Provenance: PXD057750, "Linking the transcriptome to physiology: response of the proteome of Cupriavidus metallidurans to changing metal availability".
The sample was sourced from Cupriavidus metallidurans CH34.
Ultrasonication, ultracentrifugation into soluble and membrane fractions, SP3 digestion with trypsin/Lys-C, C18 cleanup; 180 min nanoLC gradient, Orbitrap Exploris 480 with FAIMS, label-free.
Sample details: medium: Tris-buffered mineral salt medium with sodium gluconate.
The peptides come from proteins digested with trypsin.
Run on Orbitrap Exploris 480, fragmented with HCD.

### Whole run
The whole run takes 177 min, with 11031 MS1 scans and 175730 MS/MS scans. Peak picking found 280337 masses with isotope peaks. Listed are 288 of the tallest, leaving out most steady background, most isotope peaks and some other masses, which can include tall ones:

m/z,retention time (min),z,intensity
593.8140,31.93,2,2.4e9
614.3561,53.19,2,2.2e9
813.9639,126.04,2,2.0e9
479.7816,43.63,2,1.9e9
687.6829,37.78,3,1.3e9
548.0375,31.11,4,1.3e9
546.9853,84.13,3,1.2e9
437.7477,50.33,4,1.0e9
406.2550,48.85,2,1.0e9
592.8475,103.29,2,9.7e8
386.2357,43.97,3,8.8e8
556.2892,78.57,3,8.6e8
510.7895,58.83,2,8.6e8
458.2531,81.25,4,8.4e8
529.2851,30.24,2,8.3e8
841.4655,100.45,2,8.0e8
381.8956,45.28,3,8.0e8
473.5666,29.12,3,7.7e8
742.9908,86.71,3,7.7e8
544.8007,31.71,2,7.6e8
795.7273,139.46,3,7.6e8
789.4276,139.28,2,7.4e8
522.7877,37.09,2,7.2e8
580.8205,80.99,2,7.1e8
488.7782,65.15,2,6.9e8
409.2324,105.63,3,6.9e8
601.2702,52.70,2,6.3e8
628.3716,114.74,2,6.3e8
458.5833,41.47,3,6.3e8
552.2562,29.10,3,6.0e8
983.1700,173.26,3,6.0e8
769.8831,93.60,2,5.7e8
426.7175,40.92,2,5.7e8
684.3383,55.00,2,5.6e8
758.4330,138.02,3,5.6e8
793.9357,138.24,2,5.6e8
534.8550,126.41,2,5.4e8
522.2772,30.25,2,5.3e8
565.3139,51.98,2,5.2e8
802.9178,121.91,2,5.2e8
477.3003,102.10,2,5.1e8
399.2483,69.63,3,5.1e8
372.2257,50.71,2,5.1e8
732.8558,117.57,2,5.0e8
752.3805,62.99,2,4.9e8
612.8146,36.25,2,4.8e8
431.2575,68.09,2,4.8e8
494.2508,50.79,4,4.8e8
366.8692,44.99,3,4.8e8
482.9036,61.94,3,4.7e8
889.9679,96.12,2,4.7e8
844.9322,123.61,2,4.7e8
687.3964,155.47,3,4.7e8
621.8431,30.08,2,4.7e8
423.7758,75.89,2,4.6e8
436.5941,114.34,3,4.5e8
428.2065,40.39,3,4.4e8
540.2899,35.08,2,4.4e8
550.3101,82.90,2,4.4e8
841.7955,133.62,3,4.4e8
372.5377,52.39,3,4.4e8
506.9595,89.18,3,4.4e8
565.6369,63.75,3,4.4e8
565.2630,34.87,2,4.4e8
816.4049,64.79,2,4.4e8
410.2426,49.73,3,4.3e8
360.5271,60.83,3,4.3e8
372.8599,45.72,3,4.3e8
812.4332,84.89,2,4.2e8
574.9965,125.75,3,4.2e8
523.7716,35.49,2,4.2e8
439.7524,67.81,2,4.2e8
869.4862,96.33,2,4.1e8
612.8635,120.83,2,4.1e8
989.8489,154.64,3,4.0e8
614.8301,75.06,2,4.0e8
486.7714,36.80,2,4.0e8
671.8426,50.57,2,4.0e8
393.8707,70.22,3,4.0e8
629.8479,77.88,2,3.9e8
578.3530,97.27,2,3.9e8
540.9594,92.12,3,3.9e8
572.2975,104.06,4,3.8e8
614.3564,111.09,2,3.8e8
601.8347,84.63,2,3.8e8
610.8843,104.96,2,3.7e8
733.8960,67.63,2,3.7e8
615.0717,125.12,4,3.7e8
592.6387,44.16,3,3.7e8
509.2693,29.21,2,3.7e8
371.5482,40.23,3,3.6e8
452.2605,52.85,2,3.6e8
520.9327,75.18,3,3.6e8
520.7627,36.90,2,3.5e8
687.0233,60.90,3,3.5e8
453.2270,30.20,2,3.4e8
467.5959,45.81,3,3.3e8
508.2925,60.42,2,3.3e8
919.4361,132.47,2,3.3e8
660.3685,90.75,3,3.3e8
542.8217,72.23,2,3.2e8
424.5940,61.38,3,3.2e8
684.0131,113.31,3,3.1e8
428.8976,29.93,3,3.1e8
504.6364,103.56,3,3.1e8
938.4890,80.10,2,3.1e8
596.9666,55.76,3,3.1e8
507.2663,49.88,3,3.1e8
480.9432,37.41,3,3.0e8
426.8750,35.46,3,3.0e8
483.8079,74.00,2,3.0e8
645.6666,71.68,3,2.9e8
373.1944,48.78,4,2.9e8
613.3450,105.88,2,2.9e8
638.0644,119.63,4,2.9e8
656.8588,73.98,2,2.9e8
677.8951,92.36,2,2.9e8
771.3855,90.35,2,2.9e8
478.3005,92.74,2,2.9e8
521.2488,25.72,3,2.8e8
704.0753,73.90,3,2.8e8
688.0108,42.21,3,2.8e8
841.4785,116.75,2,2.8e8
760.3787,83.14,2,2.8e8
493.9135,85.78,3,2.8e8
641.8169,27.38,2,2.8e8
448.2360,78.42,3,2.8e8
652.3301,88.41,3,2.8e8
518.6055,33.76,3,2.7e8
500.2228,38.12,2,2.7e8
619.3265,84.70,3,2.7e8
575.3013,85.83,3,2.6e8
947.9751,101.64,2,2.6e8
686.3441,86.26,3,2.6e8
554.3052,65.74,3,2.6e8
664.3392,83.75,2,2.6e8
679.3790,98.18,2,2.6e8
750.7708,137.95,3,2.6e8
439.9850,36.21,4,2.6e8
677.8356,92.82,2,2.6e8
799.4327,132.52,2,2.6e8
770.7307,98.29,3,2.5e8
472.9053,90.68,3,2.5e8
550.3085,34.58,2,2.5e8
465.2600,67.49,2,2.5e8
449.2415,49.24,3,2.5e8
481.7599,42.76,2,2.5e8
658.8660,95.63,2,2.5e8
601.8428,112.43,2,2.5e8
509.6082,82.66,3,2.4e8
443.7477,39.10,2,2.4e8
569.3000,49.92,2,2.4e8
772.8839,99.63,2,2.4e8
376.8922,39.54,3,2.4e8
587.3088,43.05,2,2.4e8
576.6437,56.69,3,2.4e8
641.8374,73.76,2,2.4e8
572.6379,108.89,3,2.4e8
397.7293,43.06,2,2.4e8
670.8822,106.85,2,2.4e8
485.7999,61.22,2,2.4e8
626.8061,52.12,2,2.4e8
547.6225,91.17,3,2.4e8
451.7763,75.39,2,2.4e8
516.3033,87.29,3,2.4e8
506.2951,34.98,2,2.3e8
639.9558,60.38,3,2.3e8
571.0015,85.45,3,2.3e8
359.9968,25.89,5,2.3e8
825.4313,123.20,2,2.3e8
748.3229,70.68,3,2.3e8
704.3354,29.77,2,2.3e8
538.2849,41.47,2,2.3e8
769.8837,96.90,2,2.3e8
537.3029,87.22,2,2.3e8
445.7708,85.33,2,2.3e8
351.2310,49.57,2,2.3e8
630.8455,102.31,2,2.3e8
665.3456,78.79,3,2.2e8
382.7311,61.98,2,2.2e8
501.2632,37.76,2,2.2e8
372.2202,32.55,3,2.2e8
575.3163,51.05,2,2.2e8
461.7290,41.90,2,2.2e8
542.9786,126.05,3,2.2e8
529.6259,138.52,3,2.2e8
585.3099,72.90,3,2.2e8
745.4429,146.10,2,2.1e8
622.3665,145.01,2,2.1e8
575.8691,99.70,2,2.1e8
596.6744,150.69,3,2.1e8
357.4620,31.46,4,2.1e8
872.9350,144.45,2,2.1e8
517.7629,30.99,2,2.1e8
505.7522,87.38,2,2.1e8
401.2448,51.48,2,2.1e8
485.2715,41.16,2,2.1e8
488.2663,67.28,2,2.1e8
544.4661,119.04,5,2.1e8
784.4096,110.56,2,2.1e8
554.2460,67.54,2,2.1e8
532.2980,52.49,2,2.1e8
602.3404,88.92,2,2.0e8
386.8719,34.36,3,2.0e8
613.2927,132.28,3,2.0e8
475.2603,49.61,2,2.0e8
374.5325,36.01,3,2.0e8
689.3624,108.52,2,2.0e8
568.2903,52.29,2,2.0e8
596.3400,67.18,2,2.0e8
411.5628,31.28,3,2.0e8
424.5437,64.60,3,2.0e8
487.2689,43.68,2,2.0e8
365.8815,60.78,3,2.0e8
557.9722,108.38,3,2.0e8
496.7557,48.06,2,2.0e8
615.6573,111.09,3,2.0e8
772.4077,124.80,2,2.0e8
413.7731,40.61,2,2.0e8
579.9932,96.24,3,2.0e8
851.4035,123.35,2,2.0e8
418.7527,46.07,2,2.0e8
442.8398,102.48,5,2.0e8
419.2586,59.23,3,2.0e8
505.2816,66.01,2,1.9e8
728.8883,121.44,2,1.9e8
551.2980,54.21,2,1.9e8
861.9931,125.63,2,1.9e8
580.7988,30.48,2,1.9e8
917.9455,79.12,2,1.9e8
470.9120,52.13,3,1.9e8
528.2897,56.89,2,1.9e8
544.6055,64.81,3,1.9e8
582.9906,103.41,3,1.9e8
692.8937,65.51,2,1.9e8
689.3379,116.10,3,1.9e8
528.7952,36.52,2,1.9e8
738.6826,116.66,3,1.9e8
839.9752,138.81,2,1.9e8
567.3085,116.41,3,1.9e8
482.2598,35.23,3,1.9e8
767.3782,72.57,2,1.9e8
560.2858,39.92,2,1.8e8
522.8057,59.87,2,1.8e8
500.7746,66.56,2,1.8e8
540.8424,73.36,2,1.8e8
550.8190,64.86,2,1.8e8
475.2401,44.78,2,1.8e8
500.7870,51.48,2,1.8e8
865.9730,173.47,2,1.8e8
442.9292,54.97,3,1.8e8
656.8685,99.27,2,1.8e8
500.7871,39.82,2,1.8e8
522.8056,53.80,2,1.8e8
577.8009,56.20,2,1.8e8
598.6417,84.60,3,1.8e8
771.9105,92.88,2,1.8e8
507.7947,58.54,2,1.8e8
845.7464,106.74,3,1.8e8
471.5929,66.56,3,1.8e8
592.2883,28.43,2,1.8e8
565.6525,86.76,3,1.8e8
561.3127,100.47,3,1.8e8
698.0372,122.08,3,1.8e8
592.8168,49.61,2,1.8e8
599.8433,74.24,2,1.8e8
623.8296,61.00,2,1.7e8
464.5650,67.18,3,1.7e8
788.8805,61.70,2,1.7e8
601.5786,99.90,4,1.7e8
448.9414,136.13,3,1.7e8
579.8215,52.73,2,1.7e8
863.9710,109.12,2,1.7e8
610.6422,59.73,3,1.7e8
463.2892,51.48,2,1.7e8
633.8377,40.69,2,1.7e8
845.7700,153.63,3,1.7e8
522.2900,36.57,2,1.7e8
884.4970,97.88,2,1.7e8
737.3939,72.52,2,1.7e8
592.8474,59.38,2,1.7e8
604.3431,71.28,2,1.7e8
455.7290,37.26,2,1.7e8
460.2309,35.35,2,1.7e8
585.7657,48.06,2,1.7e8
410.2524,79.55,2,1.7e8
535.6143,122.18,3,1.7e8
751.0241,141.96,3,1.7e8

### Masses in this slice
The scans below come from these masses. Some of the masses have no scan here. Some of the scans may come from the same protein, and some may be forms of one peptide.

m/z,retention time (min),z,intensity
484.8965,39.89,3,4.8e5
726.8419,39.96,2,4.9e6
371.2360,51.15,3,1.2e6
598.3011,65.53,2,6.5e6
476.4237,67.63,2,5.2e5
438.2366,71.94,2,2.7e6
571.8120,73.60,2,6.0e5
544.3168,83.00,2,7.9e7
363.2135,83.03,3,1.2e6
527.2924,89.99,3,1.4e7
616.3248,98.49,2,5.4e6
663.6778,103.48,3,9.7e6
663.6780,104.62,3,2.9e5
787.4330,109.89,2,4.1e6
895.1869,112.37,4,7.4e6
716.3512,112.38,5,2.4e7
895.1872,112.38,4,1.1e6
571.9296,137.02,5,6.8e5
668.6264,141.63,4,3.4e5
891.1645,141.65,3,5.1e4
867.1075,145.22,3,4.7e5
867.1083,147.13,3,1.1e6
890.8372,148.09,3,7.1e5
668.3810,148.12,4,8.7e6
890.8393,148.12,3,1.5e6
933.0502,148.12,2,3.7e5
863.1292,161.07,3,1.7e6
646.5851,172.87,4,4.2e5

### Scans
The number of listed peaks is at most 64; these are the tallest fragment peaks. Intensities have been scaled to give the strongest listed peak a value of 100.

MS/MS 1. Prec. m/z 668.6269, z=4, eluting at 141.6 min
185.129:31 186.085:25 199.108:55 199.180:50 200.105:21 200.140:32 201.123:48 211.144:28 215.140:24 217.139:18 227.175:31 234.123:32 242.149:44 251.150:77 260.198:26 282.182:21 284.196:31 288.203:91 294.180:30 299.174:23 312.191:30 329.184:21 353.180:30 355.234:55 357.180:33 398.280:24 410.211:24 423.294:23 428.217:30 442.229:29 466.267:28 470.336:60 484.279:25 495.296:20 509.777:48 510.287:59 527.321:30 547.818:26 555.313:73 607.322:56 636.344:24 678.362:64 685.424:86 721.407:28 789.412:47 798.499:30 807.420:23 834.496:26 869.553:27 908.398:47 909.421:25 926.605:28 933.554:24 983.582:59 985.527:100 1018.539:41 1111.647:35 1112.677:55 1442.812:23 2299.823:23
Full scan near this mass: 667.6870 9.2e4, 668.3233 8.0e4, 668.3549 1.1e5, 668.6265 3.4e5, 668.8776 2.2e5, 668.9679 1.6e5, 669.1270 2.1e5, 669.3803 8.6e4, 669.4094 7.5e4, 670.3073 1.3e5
Candidate: IHPTSAAQPTLLDN(+0.98)VWSQLKPLLK, fairly confident
From: Acyl-CoA thioesterase (Rmet_1881, Q1LM66)
Fragment ions:
251.150 → b2
260.198 → y2
470.336 → y4
607.322 → b6
678.362 → b7
721.407 → y12++
834.496 → y14++
926.605 → y8
933.554 → y16++
1112.677 → y9

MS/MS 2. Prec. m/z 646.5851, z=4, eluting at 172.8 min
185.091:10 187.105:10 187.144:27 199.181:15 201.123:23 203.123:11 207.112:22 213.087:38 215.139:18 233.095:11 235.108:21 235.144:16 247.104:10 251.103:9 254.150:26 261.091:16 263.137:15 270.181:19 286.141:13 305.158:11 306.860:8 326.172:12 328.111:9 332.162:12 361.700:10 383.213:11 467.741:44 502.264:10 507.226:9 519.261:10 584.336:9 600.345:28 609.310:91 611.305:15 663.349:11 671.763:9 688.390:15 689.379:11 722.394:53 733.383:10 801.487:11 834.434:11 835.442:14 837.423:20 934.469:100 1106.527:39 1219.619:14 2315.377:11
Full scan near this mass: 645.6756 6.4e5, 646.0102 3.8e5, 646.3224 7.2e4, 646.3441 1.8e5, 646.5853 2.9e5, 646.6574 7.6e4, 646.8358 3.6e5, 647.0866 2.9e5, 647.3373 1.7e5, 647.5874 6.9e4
Candidate: GLVYSVMETLGTLIGDPDLPEHAR, fairly confident
From: Major surface protein 3 (Rmet_2133, Q1LLG4)
Fragment ions:
185.091 → internal DP-CO
187.144 → internal TL-CO
213.087 → internal DP
215.139 → internal TL
233.095 → internal ME-CO
235.144 → internal VY-CO
251.103 → internal YS
261.091 → internal ME
263.137 → internal VY
270.181 → b3
286.141 → internal IGD
305.158 → y5++
326.172 → internal PDL
361.700 → y6++
383.213 → y3
467.741 → y8++
502.264 → b5-H2O
609.310 → y5
722.394 → y6
837.423 → y7
934.469 → y8
1106.527 → y10
1219.619 → y11

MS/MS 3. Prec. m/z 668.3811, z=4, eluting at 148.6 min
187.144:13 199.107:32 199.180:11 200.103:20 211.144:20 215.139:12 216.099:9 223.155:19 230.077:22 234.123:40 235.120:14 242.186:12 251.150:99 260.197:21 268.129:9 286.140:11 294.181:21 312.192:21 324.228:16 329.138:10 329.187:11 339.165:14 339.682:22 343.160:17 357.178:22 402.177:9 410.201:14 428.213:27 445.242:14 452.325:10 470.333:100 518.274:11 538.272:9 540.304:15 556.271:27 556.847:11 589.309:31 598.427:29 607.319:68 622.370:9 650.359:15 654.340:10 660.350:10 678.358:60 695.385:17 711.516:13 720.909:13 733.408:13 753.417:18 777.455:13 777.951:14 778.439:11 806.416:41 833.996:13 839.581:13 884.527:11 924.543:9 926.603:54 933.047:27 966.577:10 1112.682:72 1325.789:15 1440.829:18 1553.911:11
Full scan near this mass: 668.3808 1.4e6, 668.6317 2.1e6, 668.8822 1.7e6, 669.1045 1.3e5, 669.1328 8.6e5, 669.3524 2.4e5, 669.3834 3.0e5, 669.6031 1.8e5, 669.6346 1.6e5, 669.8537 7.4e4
Relative to scan 1, this peptide measures about 0.98 Da lighter. Recurring here: scan 1's b2, b6, b7, y2, y4, y8 and y9. Shifted by that mass, divided by the ion's charge: scan 1's y12++ to 720.909, y14++ to 833.996, y16++ to 933.047.
Candidate: IHPTSAAQPTLLDNVWSQLKPLLK, confident
From: Acyl-CoA thioesterase (Rmet_1881, Q1LM66)
Fragment ions:
187.144 → y3++
199.107 → internal PT
200.103 → internal AQ
211.144 → internal PL
215.139 → internal TL
216.099 → internal SQ
223.155 → a2
230.077 → internal DN
235.120 → internal HP
242.186 → y2-H2O
251.150 → b2
260.197 → y2
268.129 → internal PTS-H2O
286.140 → internal PTS
294.181 → internal PTL-H2O
312.192 → internal PTL
324.228 → internal PLL
339.682 → b7++
343.160 → internal LDN
357.178 → internal PTSA
402.177 → internal WSQ
428.213 → internal PTSAA
452.325 → y4-H2O
470.333 → y4
518.274 → b5-H2O
540.304 → internal PTLLD
556.271 → internal PTSAAQ
556.847 → y9++
589.309 → b6-H2O
598.427 → y5
607.319 → b6
622.370 → y16+++
650.359 → a7
660.350 → b7-H2O
678.358 → b7
711.516 → y6
720.909 → y12++
777.455 → y13++
777.951 → y13++ M+1
806.416 → b8
833.996 → y14++
884.527 → y15++
924.543 → y16-NH3++
926.603 → y8
933.047 → y16++
1112.682 → y9
1325.789 → y11
1440.829 → y12
1553.911 → y13

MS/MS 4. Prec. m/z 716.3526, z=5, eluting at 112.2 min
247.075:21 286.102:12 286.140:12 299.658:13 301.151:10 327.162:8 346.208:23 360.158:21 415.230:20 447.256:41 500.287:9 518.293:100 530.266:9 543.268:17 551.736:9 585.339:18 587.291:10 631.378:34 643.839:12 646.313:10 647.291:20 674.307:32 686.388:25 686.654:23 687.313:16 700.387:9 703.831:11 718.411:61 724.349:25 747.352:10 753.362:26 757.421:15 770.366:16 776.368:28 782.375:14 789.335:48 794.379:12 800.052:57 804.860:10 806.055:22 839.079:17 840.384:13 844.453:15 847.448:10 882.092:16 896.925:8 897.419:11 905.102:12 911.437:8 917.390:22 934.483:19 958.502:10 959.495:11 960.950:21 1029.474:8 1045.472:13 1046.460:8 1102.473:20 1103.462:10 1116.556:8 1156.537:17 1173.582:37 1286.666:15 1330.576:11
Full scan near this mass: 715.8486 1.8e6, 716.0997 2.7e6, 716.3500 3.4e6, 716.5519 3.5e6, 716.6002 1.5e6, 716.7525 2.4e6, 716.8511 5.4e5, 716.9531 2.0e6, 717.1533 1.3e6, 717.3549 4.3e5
Candidate: KPTPSDESQADHLSDALQHLSSAVESESIATGAAK, confident
From: Major surface protein 3 (Rmet_2133, Q1LLG4)
Fragment ions:
286.140 → internal TPS
301.151 → internal ATGA
346.208 → y4
415.230 → y9-H2O++
447.256 → y5
500.287 → y6-H2O
518.293 → y6
631.378 → y7
647.291 → b12++
686.654 → b19+++
703.831 → b13++
718.411 → y8
724.349 → b20+++
747.352 → b14++
753.362 → b21+++
782.375 → b22+++
804.860 → b15++
806.055 → b23+++
839.079 → b24+++
840.384 → b16++
847.448 → y9
882.092 → b25+++
896.925 → b17++
897.419 → b17++ M+1
934.483 → y10
960.950 → b18++
1029.474 → b19++

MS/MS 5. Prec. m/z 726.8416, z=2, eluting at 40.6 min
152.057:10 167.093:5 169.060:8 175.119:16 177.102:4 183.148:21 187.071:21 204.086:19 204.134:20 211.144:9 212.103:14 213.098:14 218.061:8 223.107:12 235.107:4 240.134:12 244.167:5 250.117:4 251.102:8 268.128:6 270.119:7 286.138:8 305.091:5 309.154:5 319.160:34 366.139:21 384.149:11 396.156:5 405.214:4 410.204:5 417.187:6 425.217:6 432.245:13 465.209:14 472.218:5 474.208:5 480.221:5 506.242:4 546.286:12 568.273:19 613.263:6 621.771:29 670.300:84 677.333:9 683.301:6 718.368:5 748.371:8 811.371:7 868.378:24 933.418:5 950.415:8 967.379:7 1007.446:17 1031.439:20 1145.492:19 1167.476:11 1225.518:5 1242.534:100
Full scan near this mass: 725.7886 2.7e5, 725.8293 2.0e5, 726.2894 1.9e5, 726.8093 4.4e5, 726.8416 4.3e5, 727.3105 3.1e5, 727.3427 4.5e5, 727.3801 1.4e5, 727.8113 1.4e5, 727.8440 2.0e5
Candidate: IPPNYGQDYTER, confident
From: Acyl-CoA thioesterase (Rmet_1881, Q1LM66)
Fragment ions:
175.119 → y1
183.148 → a2
211.144 → b2
212.103 → internal PN
309.154 → internal PPN
405.214 → y3
472.218 → internal PPNY
568.273 → y4
613.263 → y10-NH3++
621.771 → y10++
670.300 → y11++
683.301 → y5
811.371 → y6
868.378 → y7
1031.439 → y8
1145.492 → y9
1225.518 → y10-NH3
1242.534 → y10

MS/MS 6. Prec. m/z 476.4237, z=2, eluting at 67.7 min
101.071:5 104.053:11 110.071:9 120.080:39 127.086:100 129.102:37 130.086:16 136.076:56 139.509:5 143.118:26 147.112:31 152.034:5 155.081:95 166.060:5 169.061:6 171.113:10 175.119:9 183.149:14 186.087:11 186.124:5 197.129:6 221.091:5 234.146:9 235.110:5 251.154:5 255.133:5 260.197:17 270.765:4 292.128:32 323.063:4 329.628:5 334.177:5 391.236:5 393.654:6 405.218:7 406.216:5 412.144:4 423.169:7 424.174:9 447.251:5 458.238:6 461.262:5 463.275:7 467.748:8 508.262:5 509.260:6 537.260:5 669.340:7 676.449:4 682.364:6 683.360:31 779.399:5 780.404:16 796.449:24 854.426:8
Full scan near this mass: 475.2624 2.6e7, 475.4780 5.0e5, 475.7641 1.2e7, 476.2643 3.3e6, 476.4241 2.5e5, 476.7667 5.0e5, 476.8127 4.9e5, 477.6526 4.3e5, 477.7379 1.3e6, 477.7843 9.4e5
Candidate: unassigned

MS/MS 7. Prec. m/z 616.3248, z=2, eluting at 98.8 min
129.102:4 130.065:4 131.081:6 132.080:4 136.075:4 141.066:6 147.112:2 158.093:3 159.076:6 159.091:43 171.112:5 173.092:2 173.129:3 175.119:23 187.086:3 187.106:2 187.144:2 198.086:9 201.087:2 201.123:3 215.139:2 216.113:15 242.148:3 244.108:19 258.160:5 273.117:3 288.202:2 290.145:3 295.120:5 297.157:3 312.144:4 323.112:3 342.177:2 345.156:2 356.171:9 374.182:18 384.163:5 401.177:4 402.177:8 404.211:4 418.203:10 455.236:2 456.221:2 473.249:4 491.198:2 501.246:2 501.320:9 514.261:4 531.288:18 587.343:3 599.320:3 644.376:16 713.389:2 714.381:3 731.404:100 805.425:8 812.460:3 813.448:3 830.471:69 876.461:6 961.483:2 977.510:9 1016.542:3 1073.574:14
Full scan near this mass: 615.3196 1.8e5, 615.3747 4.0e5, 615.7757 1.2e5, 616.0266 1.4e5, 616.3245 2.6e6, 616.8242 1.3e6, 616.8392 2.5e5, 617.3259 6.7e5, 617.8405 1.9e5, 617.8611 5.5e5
Candidate: GTGWVSLLQDR, confident
From: Acyl-CoA thioesterase (Rmet_1881, Q1LM66)
Fragment ions:
131.081 → a2
141.066 → b2-H2O
158.093 → y1-NH3
159.076 → b2
159.091 → W immonium
173.129 → internal SL-CO
175.119 → y1
187.106 → internal VS
198.086 → b3-H2O
201.123 → internal SL
216.113 → internal GW-CO
242.148 → internal LQ
244.108 → internal GW
273.117 → y2-NH3
290.145 → y2
345.156 → internal TGW
374.182 → a4
384.163 → b4-H2O
401.177 → y3-NH3
402.177 → b4
418.203 → y3
473.249 → a5
501.246 → b5
514.261 → y4-NH3
531.288 → y4
644.376 → y5
713.389 → y6-H2O
714.381 → y6-NH3
731.404 → y6
812.460 → y7-H2O
813.448 → y7-NH3
830.471 → y7
1016.542 → y8
1073.574 → y9

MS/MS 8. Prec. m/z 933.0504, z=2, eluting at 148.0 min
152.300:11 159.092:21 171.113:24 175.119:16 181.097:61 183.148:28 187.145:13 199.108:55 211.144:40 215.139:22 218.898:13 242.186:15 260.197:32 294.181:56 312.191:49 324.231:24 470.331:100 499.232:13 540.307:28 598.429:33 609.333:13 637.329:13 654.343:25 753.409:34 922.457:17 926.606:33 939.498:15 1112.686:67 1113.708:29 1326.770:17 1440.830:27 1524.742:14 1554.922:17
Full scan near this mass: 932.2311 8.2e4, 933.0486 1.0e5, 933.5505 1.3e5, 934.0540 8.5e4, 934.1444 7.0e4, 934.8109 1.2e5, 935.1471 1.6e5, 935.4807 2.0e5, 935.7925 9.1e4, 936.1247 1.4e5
Against scan 3, this peptide measures about 805.41 Da lighter. Recurring here: that scan's y2, y4, y5, y8, y9 and y12.
Candidate: PTLLDNVWSQLKPLLK, confident
From: Acyl-CoA thioesterase (Rmet_1881, Q1LM66)
Fragment ions:
159.092 → W immonium
171.113 → a2
181.097 → b2-H2O
183.148 → internal PL-CO
187.145 → internal TL-CO
199.108 → b2
211.144 → internal PL
215.139 → internal TL
242.186 → y2-H2O
260.197 → y2
294.181 → b3-H2O
312.191 → b3
324.231 → internal PLL
470.331 → y4
540.307 → b5
598.429 → y5
637.329 → b6-NH3
654.343 → b6
753.409 → b7
922.457 → b8-NH3
926.606 → y8
939.498 → b8
1112.686 → y9
1440.830 → y12

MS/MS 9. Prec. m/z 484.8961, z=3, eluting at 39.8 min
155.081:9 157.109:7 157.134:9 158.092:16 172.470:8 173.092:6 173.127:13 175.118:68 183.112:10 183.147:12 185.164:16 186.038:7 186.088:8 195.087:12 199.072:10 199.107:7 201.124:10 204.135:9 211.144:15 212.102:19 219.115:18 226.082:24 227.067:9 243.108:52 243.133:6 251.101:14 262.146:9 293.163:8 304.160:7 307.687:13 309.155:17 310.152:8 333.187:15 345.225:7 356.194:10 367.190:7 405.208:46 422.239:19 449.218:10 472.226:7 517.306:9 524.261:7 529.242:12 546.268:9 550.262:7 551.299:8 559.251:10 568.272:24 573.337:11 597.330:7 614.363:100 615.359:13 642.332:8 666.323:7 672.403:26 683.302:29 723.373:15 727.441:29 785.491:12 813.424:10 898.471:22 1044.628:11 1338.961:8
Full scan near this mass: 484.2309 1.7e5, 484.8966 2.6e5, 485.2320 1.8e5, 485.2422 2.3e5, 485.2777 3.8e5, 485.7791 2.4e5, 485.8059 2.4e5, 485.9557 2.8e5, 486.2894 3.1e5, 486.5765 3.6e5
Same neutral mass as scan 5, in a different charge state. Shared peaks include that scan's b2, y1, y3, y4 and y5.
Candidate: IPPNYGQDYTER, confident
From: Acyl-CoA thioesterase (Rmet_1881, Q1LM66)
Fragment ions:
157.109 → y1-H2O
158.092 → y1-NH3
175.118 → y1
183.147 → a2
211.144 → b2
304.160 → y2
309.155 → internal PPN
405.208 → y3
422.239 → b4
529.242 → internal PPNYG
550.262 → y4-H2O
568.272 → y4
683.302 → y5

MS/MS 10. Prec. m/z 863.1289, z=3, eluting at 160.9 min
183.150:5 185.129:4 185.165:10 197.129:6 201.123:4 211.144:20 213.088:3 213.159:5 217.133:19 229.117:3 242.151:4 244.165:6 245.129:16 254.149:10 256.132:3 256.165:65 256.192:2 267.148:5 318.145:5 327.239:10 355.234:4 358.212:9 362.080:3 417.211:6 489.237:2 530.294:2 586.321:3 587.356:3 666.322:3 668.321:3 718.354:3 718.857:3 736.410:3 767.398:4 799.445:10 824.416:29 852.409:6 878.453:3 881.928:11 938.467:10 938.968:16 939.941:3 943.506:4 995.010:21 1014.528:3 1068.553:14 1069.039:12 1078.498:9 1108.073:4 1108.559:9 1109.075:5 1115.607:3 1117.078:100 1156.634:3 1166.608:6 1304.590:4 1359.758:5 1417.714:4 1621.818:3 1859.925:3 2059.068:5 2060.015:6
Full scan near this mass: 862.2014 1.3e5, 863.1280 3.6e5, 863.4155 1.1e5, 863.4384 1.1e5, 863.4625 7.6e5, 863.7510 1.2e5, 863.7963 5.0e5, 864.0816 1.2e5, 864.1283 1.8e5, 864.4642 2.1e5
Candidate: AALVPFLLDNVISRPEWFQTDR, confident
From: Acyl-CoA thioesterase (Rmet_1881, Q1LM66)
Fragment ions:
185.129 → internal AL
185.165 → internal LV-CO
197.129 → internal VP
201.123 → internal IS
213.159 → internal LV
217.133 → internal PF-CO
229.117 → internal LD
245.129 → internal PF
256.165 → b3
327.239 → a4
355.234 → b4
358.212 → internal PFL
586.321 → internal PFLLD
666.322 → y5
767.398 → y12++
824.416 → y13++
852.409 → y6
881.928 → y14++
938.467 → y15++
938.968 → y15++ M+1
995.010 → y16++
1068.553 → y17++
1078.498 → y8
1108.073 → y18-H2O++
1108.559 → y18-NH3++
1117.078 → y18++
1166.608 → y19++
1304.590 → y10-NH3

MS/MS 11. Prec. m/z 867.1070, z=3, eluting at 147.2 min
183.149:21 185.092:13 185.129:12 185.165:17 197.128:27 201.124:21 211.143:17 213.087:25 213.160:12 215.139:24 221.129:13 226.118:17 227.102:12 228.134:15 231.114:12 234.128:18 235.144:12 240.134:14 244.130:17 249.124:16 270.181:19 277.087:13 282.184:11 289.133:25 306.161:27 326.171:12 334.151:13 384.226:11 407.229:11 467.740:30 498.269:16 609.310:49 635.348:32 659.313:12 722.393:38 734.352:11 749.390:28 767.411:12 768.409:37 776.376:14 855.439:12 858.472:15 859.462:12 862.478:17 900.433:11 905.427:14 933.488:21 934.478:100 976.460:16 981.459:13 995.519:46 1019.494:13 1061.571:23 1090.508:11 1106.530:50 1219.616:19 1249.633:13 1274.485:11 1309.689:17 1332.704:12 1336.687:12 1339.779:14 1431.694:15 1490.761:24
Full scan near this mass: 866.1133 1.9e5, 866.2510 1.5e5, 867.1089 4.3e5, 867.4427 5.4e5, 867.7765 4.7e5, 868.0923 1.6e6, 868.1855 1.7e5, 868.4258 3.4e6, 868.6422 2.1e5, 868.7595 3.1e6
Against scan 2, this peptide measures about 15.99 Da heavier. The peaks in common include scan 2's b3, y5, y6, y8, y8++, y10 and y11.
Candidate: GLVYSVM(+15.99)ETLGTLIGDPDLPEHAR, fairly confident
From: Major surface protein 3 (Rmet_2133, Q1LLG4)
Fragment ions:
270.181 → b3
326.171 → internal PDL
467.740 → y8++
609.310 → y5
722.393 → y6
934.478 → y8
1106.530 → y10
1219.616 → y11
1249.633 → b12-H2O
1332.704 → y12
1490.761 → y14

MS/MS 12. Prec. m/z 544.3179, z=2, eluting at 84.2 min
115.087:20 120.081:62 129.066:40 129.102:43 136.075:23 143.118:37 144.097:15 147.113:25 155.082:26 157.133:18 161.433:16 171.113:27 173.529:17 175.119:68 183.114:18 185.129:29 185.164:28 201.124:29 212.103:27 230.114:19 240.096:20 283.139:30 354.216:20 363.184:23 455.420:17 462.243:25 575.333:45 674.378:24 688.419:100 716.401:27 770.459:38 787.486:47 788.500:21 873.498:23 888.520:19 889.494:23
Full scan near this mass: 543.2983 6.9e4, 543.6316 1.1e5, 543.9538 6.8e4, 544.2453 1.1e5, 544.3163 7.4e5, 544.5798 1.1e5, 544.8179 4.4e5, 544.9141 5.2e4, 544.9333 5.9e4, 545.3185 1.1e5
Candidate: AGATVLLVGMR, confident
From: Acyl-CoA thioesterase (Rmet_1881, Q1LM66)
Fragment ions:
129.066 → b2
175.119 → y1
212.103 → internal GAT-H2O
230.114 → internal GAT
283.139 → b4-H2O
363.184 → y3
462.243 → y4
575.333 → y5
688.419 → y6
770.459 → y7-NH3
787.486 → y7

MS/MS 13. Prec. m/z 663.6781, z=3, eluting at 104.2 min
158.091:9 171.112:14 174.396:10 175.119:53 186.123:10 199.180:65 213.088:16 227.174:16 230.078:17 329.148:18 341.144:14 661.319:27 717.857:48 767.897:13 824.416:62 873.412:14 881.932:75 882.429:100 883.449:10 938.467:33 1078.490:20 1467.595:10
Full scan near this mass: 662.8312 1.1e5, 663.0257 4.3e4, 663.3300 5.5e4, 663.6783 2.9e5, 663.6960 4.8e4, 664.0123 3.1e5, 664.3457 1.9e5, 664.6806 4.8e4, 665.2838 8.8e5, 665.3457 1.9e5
Relative to scan 10, this peptide measures about 598.35 Da lighter. Shared peaks include scan 10's y8, y13++, y14++ and y15++.
Candidate: LLDNVISRPEWFQTDR, fairly confident
From: Acyl-CoA thioesterase (Rmet_1881, Q1LM66)
Fragment ions:
158.091 → y1-NH3
175.119 → y1
199.180 → a2
227.174 → b2
230.078 → internal DN
661.319 → y10++
717.857 → y11++
824.416 → y13++
873.412 → y14-NH3++
881.932 → y14++
882.429 → y14++ M+1
938.467 → y15++
1078.490 → y8

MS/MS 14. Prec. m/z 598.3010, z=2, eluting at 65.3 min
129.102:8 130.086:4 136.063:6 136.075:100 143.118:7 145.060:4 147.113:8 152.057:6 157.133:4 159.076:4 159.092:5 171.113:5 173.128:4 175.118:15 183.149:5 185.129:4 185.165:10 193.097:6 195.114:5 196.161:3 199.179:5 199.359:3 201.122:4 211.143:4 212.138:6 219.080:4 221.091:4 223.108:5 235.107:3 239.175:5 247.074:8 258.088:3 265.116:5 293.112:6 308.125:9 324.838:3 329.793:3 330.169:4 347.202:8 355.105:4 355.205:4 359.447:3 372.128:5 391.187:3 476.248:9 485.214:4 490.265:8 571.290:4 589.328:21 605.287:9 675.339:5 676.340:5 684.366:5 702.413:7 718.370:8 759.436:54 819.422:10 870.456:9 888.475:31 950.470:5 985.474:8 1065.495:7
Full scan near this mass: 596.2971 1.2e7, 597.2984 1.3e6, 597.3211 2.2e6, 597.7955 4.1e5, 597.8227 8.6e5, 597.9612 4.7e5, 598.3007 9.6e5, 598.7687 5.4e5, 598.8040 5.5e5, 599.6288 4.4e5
Candidate: SGYEGLLETAR, confident
From: Major surface protein 3 (Rmet_2133, Q1LLG4)
Fragment ions:
136.075 → Y immonium
143.118 → internal GL-CO
145.060 → b2
171.113 → internal GL
175.118 → y1
193.097 → internal GY-CO
221.091 → internal GY
265.116 → internal YE-CO
293.112 → internal YE
308.125 → b3
347.202 → y3
476.248 → y4
589.328 → y5
702.413 → y6
759.436 → y7
870.456 → y8-H2O
888.475 → y8

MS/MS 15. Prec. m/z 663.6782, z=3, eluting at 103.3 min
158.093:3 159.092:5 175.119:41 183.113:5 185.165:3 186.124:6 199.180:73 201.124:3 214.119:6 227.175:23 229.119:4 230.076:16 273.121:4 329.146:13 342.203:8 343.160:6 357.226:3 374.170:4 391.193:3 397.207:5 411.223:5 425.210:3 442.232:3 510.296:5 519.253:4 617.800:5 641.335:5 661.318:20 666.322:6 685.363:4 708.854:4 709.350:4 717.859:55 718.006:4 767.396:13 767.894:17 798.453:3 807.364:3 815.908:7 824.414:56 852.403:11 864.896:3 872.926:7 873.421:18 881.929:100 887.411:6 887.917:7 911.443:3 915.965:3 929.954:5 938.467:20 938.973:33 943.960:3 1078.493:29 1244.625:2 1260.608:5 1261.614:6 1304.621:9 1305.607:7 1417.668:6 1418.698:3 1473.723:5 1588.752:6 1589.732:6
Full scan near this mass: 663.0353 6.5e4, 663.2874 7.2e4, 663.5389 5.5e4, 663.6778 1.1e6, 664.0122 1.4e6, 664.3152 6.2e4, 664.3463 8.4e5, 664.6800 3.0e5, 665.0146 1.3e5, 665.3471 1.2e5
The same precursor as scan 13. Shared peaks include scan 13's b2, y1, y8, y10++, y11++, y13++, y14++ and y15++.
Candidate: LLDNVISRPEWFQTDR, confident
From: Acyl-CoA thioesterase (Rmet_1881, Q1LM66)
Fragment ions:
158.093 → y1-NH3
159.092 → W immonium
175.119 → y1
183.113 → internal IS-H2O
186.124 → internal NV-CO
199.180 → a2
201.124 → internal IS
214.119 → internal NV
227.175 → b2
229.119 → internal LD
230.076 → internal DN
273.121 → y2-NH3
329.146 → internal DNV
342.203 → b3
343.160 → internal LDN
357.226 → internal ISR
374.170 → y3-NH3
391.193 → y3
442.232 → internal LDNV
519.253 → y4
617.800 → y9++
661.318 → y10++
666.322 → y5
708.854 → y11-H2O++
709.350 → y11-NH3++
717.859 → y11++
767.396 → y12++
767.894 → y12++ M+1
815.908 → y13-NH3++
824.414 → y13++
852.403 → y6
872.926 → y14-H2O++
873.421 → y14-NH3++
881.929 → y14++
929.954 → y15-NH3++
938.467 → y15++
938.973 → y15++ M+1
1078.493 → y8

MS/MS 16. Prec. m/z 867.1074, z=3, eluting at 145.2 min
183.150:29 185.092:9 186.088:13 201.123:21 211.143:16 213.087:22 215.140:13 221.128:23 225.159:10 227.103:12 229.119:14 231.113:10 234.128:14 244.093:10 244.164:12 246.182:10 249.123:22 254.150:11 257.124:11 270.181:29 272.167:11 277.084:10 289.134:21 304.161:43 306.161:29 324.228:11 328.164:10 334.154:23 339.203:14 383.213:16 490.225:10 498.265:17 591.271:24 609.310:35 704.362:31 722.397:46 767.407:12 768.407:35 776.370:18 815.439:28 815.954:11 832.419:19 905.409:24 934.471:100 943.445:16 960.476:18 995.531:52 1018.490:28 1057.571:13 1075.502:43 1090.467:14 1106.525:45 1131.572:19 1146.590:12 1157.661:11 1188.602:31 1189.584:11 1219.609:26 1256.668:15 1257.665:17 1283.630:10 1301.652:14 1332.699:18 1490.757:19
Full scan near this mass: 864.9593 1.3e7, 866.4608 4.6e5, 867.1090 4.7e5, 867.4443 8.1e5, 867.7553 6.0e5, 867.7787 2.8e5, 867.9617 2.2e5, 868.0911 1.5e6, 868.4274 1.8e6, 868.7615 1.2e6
Same precursor as scan 11, but 2 min earlier. Recurring here: that scan's b3, y5, y6, y8, y10, y11, y12 and y14.
Candidate: GLVYSVM(+15.99)ETLGTLIGDPDLPEHAR, fairly confident
From: Major surface protein 3 (Rmet_2133, Q1LLG4)
Fragment ions:
270.181 → b3
383.213 → y3
609.310 → y5
722.397 → y6
934.471 → y8
1106.525 → y10
1219.609 → y11
1332.699 → y12
1490.757 → y14
Probable second peptide in the scan: AANAEFNWADPLLLDQQLTADER, charge 3, m/z 867.76; its peaks: b3 257.124, y2 304.161, b4 328.164, y4 490.225, y5 591.271, y6 704.362, y7 832.419, y8 960.476, y9 1075.502

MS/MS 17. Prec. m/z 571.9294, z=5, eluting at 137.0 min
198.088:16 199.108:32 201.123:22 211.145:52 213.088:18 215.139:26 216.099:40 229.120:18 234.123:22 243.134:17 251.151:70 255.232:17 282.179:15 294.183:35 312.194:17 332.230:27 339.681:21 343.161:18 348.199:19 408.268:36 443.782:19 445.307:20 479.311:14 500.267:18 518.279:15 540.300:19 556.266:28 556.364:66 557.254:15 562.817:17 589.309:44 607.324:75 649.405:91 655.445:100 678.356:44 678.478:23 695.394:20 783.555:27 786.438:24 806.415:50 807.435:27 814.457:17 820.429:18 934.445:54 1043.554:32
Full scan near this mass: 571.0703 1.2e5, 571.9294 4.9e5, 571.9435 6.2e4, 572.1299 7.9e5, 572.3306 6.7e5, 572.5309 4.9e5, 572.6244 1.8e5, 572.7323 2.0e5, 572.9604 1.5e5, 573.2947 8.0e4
Candidate: IHPTSAAQPTLLDNVWSQLKPLLK(+57.02)K, doubtful
From: Acyl-CoA thioesterase (Rmet_1881, Q1LM66), if the peptide is right
Fragment ions:
198.088 → internal SQ-H2O
199.108 → internal PT
201.123 → internal LD-CO
211.145 → internal PL
215.139 → internal TL
216.099 → internal SQ
229.120 → internal LD
251.151 → b2
294.183 → internal PTL-H2O
312.194 → internal PTL
332.230 → y2
339.681 → b7++
343.161 → internal LDN
348.199 → b3
445.307 → y3
518.279 → b5-H2O
540.300 → internal PTLLD
556.364 → y9++
589.309 → b6-H2O
607.324 → b6
649.405 → y10++
655.445 → y5
678.356 → b7
783.555 → y6
806.415 → b8

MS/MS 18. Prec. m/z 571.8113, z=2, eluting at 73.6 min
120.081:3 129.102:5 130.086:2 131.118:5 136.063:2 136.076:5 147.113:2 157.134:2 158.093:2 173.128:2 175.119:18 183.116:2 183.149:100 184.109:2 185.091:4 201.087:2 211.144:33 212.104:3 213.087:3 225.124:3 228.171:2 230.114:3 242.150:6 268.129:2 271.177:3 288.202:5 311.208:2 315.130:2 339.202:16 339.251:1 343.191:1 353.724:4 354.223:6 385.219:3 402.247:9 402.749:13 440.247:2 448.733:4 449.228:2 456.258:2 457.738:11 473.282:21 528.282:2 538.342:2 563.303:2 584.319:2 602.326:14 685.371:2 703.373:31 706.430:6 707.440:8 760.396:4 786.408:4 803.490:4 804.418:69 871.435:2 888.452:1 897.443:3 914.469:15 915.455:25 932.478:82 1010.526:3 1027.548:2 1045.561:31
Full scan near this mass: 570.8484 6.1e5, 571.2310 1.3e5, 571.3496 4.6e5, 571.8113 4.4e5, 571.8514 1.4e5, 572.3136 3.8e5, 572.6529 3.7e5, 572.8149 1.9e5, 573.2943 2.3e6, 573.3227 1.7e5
Candidate: PLQTTEANLR, confident
From: Acyl-CoA thioesterase (Rmet_1881, Q1LM66)
Fragment ions:
158.093 → y1-NH3
175.119 → y1
183.149 → a2
201.087 → internal EA
211.144 → b2
212.104 → internal QT-H2O
230.114 → internal QT
242.150 → internal LQ
271.177 → y2-NH3
288.202 → y2
311.208 → a3
315.130 → internal EAN
339.202 → b3
385.219 → y3-NH3
402.247 → y3
440.247 → b4
456.258 → y4-NH3
457.738 → y8-H2O++
473.282 → y4
563.303 → p-NH3++
584.319 → y5-H2O
602.326 → y5
703.373 → y6
786.408 → y7-H2O
804.418 → y7
914.469 → y8-H2O
915.455 → y8-NH3
932.478 → y8
1027.548 → y9-H2O
1045.561 → y9

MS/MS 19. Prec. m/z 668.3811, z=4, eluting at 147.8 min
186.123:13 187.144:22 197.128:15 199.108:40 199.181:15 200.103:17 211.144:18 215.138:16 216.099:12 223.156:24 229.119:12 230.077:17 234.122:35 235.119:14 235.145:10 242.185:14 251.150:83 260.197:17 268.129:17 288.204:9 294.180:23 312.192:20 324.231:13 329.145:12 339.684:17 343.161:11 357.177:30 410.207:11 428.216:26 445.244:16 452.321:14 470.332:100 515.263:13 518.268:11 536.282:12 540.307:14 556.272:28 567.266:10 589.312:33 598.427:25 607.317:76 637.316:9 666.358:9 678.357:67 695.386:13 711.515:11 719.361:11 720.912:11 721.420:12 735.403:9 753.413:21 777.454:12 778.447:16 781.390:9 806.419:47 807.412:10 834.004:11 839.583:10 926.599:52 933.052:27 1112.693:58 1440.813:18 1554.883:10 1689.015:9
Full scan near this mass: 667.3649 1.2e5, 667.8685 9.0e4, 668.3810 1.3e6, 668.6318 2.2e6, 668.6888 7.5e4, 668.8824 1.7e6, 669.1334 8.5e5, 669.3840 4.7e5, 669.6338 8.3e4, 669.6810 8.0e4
The same precursor as scan 3. Shared peaks include that scan's y6, y8, y9, y12, y12++, y13++, y14++ and y16++.
Candidate: IHPTSAAQPTLLDNVWSQLKPLLK, confident
From: Acyl-CoA thioesterase (Rmet_1881, Q1LM66)
Fragment ions:
187.144 → y3++
197.128 → internal TL-H2O
199.108 → internal PT
200.103 → internal AQ
211.144 → internal PL
215.138 → internal TL
216.099 → internal SQ
223.156 → a2
229.119 → internal LD
230.077 → internal DN
235.119 → internal HP
242.185 → y2-H2O
251.150 → b2
260.197 → y2
294.180 → internal PTL-H2O
312.192 → internal PTL
324.231 → internal PLL
329.145 → internal DNV
339.684 → b7++
343.161 → internal LDN
357.177 → internal PTSA
428.216 → internal PTSAA
452.321 → y4-H2O
470.332 → y4
515.263 → internal WSQL
518.268 → b5-H2O
536.282 → b5
556.272 → internal PTSAAQ
589.312 → b6-H2O
598.427 → y5
607.317 → b6
678.357 → b7
711.515 → y6
720.912 → y12++
721.420 → y12++ M+1
777.454 → y13++
806.419 → b8
834.004 → y14++
839.583 → y7
926.599 → y8
933.052 → y16++
1112.693 → y9
1440.813 → y12

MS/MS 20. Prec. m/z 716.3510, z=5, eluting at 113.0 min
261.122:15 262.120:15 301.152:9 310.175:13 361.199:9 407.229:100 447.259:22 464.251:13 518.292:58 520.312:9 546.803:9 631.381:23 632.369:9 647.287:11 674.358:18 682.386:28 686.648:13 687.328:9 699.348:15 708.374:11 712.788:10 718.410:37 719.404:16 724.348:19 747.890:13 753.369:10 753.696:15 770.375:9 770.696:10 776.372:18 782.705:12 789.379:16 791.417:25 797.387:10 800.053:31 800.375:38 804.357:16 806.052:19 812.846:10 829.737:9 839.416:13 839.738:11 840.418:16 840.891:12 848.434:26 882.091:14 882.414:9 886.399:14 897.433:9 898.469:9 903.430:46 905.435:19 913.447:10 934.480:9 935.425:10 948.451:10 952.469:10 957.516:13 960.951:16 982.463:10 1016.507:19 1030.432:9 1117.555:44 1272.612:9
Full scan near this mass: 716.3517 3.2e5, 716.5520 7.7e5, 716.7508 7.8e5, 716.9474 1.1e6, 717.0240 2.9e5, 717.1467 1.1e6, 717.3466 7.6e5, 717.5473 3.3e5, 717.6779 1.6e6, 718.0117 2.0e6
The same precursor as scan 4. Shared peaks include that scan's b21+++, b23+++, b25+++, y5, y6, y7, y8 and y10.
Candidate: KPTPSDESQADHLSDALQHLSSAVESESIATGAAK, fairly confident
From: Major surface protein 3 (Rmet_2133, Q1LLG4)
Fragment ions:
301.152 → internal ATGA
310.175 → b3-NH3
407.229 → b4-NH3
447.259 → y5
518.292 → y6
631.381 → y7
647.287 → b12++
686.648 → b19+++
718.410 → y8
724.348 → b20+++
753.369 → b21+++
806.052 → b23+++
882.091 → b25+++
934.480 → y10
960.951 → b18++

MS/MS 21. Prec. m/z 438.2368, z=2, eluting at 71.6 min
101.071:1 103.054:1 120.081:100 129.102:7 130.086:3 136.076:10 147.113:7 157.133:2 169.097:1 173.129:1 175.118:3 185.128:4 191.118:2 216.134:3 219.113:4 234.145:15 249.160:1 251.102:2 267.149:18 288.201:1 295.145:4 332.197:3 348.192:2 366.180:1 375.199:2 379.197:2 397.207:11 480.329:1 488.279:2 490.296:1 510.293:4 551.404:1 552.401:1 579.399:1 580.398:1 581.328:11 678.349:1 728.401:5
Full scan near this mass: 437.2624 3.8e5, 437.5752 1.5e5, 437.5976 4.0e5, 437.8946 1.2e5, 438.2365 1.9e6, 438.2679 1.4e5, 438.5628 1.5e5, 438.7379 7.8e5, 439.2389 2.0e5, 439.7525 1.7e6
Candidate: FFALYSK, confident
From: Acyl-CoA thioesterase (Rmet_1881, Q1LM66)
Fragment ions:
120.081 → F immonium
129.102 → y1-H2O
130.086 → y1-NH3
136.076 → Y immonium
147.113 → y1
157.133 → internal AL-CO
185.128 → internal AL
191.118 → internal FA-CO
216.134 → y2-H2O
219.113 → internal FA
234.145 → y2
251.102 → internal YS
267.149 → a2
295.145 → b2
332.197 → internal FAL
348.192 → internal ALY
366.180 → b3
379.197 → y3-H2O
397.207 → y3
510.293 → y4
581.328 → y5
728.401 → y6

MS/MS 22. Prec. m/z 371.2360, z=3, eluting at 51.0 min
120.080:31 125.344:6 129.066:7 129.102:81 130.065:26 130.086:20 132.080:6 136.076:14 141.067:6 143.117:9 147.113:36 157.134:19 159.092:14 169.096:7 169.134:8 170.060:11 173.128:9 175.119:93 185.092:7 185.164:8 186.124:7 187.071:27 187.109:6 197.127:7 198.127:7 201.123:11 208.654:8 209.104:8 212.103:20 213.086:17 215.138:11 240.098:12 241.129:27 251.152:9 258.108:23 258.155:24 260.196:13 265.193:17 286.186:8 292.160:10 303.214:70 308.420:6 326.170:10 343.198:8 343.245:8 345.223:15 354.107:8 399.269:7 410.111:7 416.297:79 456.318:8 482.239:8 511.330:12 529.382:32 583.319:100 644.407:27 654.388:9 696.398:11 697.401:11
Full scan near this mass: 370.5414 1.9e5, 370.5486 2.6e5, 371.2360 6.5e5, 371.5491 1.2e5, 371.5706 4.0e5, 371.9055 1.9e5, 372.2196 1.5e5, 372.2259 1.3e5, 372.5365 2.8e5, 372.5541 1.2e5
Candidate: TRLPDLLKR, confident
From: Acyl-CoA thioesterase (Rmet_1881, Q1LM66)
Fragment ions:
175.119 → y1
185.092 → internal PD-CO
186.124 → b3++
208.654 → y3++
213.086 → internal PD
241.129 → b2-NH3
258.155 → b2
265.193 → y4++
286.186 → y2-NH3
292.160 → b5++
303.214 → y2
326.170 → internal LPD
343.245 → a3
399.269 → y3-NH3
416.297 → y3
529.382 → y4
583.319 → b5
644.407 → y5
696.398 → b6

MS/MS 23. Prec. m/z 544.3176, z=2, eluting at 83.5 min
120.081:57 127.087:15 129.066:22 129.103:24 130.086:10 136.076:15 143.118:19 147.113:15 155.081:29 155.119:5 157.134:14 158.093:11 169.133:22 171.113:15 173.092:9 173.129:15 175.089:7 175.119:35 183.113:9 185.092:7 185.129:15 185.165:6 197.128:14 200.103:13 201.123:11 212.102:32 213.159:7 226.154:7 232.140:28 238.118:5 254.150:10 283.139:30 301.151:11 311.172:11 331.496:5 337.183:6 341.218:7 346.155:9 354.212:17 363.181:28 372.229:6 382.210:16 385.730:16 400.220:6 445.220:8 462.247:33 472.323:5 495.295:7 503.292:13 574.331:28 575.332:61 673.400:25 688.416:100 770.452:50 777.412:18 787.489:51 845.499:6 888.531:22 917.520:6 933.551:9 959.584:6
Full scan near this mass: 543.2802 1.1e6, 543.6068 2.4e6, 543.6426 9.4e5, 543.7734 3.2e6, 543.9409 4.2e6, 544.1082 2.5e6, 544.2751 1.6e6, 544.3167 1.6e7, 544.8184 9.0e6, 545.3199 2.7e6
The same precursor as scan 12. The peaks in common include that scan's b2, y1, y3, y4, y5, y6 and y7.
Candidate: AGATVLLVGMR, confident
From: Acyl-CoA thioesterase (Rmet_1881, Q1LM66)
Fragment ions:
129.066 → b2
155.081 → internal AT-H2O
158.093 → y1-NH3
173.092 → internal AT
173.129 → internal TV-CO
175.119 → y1
183.113 → internal TV-H2O
185.165 → internal VL-CO
200.103 → b3
201.123 → internal TV
213.159 → internal VL
283.139 → b4-H2O
301.151 → b4
346.155 → y3-NH3
363.181 → y3
382.210 → b5-H2O
385.730 → y7-NH3++
400.220 → b5
445.220 → y4-NH3
462.247 → y4
495.295 → b6-H2O
575.332 → y5
688.416 → y6
770.452 → y7-NH3
787.489 → y7
888.531 → y8
959.584 → y9

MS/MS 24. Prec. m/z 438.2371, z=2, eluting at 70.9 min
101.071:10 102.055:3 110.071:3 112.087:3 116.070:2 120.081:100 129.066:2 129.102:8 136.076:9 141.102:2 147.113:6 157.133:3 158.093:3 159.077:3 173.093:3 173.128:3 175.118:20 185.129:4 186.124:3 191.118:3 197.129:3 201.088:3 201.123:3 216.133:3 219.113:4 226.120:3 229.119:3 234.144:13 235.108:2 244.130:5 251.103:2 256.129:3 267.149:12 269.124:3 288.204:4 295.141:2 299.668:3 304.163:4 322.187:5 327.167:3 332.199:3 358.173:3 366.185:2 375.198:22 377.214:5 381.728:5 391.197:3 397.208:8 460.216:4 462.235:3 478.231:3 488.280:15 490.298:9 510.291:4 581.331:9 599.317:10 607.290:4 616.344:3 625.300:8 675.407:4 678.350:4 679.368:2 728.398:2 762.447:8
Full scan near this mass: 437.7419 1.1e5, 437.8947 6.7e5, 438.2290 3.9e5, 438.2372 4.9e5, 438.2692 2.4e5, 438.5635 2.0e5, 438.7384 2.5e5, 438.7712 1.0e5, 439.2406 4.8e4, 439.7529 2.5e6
Same precursor as scan 21. Shared peaks include scan 21's b2, b3, y1, y2, y3, y4, y5 and y6.
Candidate: FFALYSK, confident
From: Acyl-CoA thioesterase (Rmet_1881, Q1LM66)
Fragment ions:
120.081 → F immonium
129.102 → y1-H2O
136.076 → Y immonium
147.113 → y1
157.133 → internal AL-CO
185.129 → internal AL
191.118 → internal FA-CO
216.133 → y2-H2O
219.113 → internal FA
234.144 → y2
251.103 → internal YS
267.149 → a2
295.141 → b2
332.199 → internal FAL
366.185 → b3
397.208 → y3
510.291 → y4
581.331 → y5
728.398 → y6
Probable second peptide in the scan: KDFSFAQLAER, charge 3, m/z 437.89; its peaks: y1 175.118, b2 244.130, y2 304.163, y3 375.198, b3 391.197, b4 478.231, y4 488.280, y5 616.344, b5 625.300

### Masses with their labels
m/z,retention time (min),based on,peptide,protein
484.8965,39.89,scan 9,IPPNYGQDYTER,Acyl-CoA thioesterase (Q1LM66)
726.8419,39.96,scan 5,IPPNYGQDYTER,Acyl-CoA thioesterase (Q1LM66)
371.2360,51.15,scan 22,TRLPDLLKR,Acyl-CoA thioesterase (Q1LM66)
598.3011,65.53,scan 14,SGYEGLLETAR,Major surface protein 3 (Q1LLG4)
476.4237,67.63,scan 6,unknown,-
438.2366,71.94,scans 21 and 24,FFALYSK,Acyl-CoA thioesterase (Q1LM66)
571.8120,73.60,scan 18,PLQTTEANLR,Acyl-CoA thioesterase (Q1LM66)
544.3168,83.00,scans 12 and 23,AGATVLLVGMR,Acyl-CoA thioesterase (Q1LM66)
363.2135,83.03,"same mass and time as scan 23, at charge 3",AGATVLLVGMR,Acyl-CoA thioesterase (Q1LM66)
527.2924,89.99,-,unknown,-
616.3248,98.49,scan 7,GTGWVSLLQDR,Acyl-CoA thioesterase (Q1LM66)
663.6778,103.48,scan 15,LLDNVISRPEWFQTDR,Acyl-CoA thioesterase (Q1LM66)
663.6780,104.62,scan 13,LLDNVISRPEWFQTDR,Acyl-CoA thioesterase (Q1LM66)
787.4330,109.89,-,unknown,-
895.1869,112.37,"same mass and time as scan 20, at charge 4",KPTPSDESQADHLSDALQHLSSAVESESIATGAAK,Major surface protein 3 (Q1LLG4)
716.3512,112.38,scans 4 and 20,KPTPSDESQADHLSDALQHLSSAVESESIATGAAK,Major surface protein 3 (Q1LLG4)
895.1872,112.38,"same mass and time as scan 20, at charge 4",KPTPSDESQADHLSDALQHLSSAVESESIATGAAK,Major surface protein 3 (Q1LLG4)
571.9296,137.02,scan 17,IHPTSAAQPTLLDNVWSQLKPLLK(+57.02)K (only a guess),"Acyl-CoA thioesterase (Q1LM66), if the peptide is right"
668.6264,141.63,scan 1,IHPTSAAQPTLLDN(+0.98)VWSQLKPLLK,Acyl-CoA thioesterase (Q1LM66)
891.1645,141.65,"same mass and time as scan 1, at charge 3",IHPTSAAQPTLLDN(+0.98)VWSQLKPLLK,Acyl-CoA thioesterase (Q1LM66)
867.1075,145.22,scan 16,GLVYSVM(+15.99)ETLGTLIGDPDLPEHAR,Major surface protein 3 (Q1LLG4)
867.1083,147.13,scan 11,GLVYSVM(+15.99)ETLGTLIGDPDLPEHAR,Major surface protein 3 (Q1LLG4)
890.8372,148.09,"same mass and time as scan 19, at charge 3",IHPTSAAQPTLLDNVWSQLKPLLK,Acyl-CoA thioesterase (Q1LM66)
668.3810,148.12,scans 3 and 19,IHPTSAAQPTLLDNVWSQLKPLLK,Acyl-CoA thioesterase (Q1LM66)
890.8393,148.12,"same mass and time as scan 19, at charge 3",IHPTSAAQPTLLDNVWSQLKPLLK,Acyl-CoA thioesterase (Q1LM66)
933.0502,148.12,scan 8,PTLLDNVWSQLKPLLK,Acyl-CoA thioesterase (Q1LM66)
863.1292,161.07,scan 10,AALVPFLLDNVISRPEWFQTDR,Acyl-CoA thioesterase (Q1LM66)
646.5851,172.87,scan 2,GLVYSVMETLGTLIGDPDLPEHAR,Major surface protein 3 (Q1LLG4)

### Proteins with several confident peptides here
- Scans 1, 3, 5, 7, 8, 9, 10, 12, 13, 15, 18, 19, 21, 22, 23 and 24: 10 peptides of Acyl-CoA thioesterase (Rmet_1881, Q1LM66). These scans cover residues 61-71, 96-104, 124-133, 142-171 and 178-223 of its 226 residues. Scan 17 may belong here too.
- Scans 2, 4, 11, 14, 16 and 20: 3 peptides of Major surface protein 3 (Rmet_2133, Q1LLG4). These scans cover residues 7-76 of its 91 residues.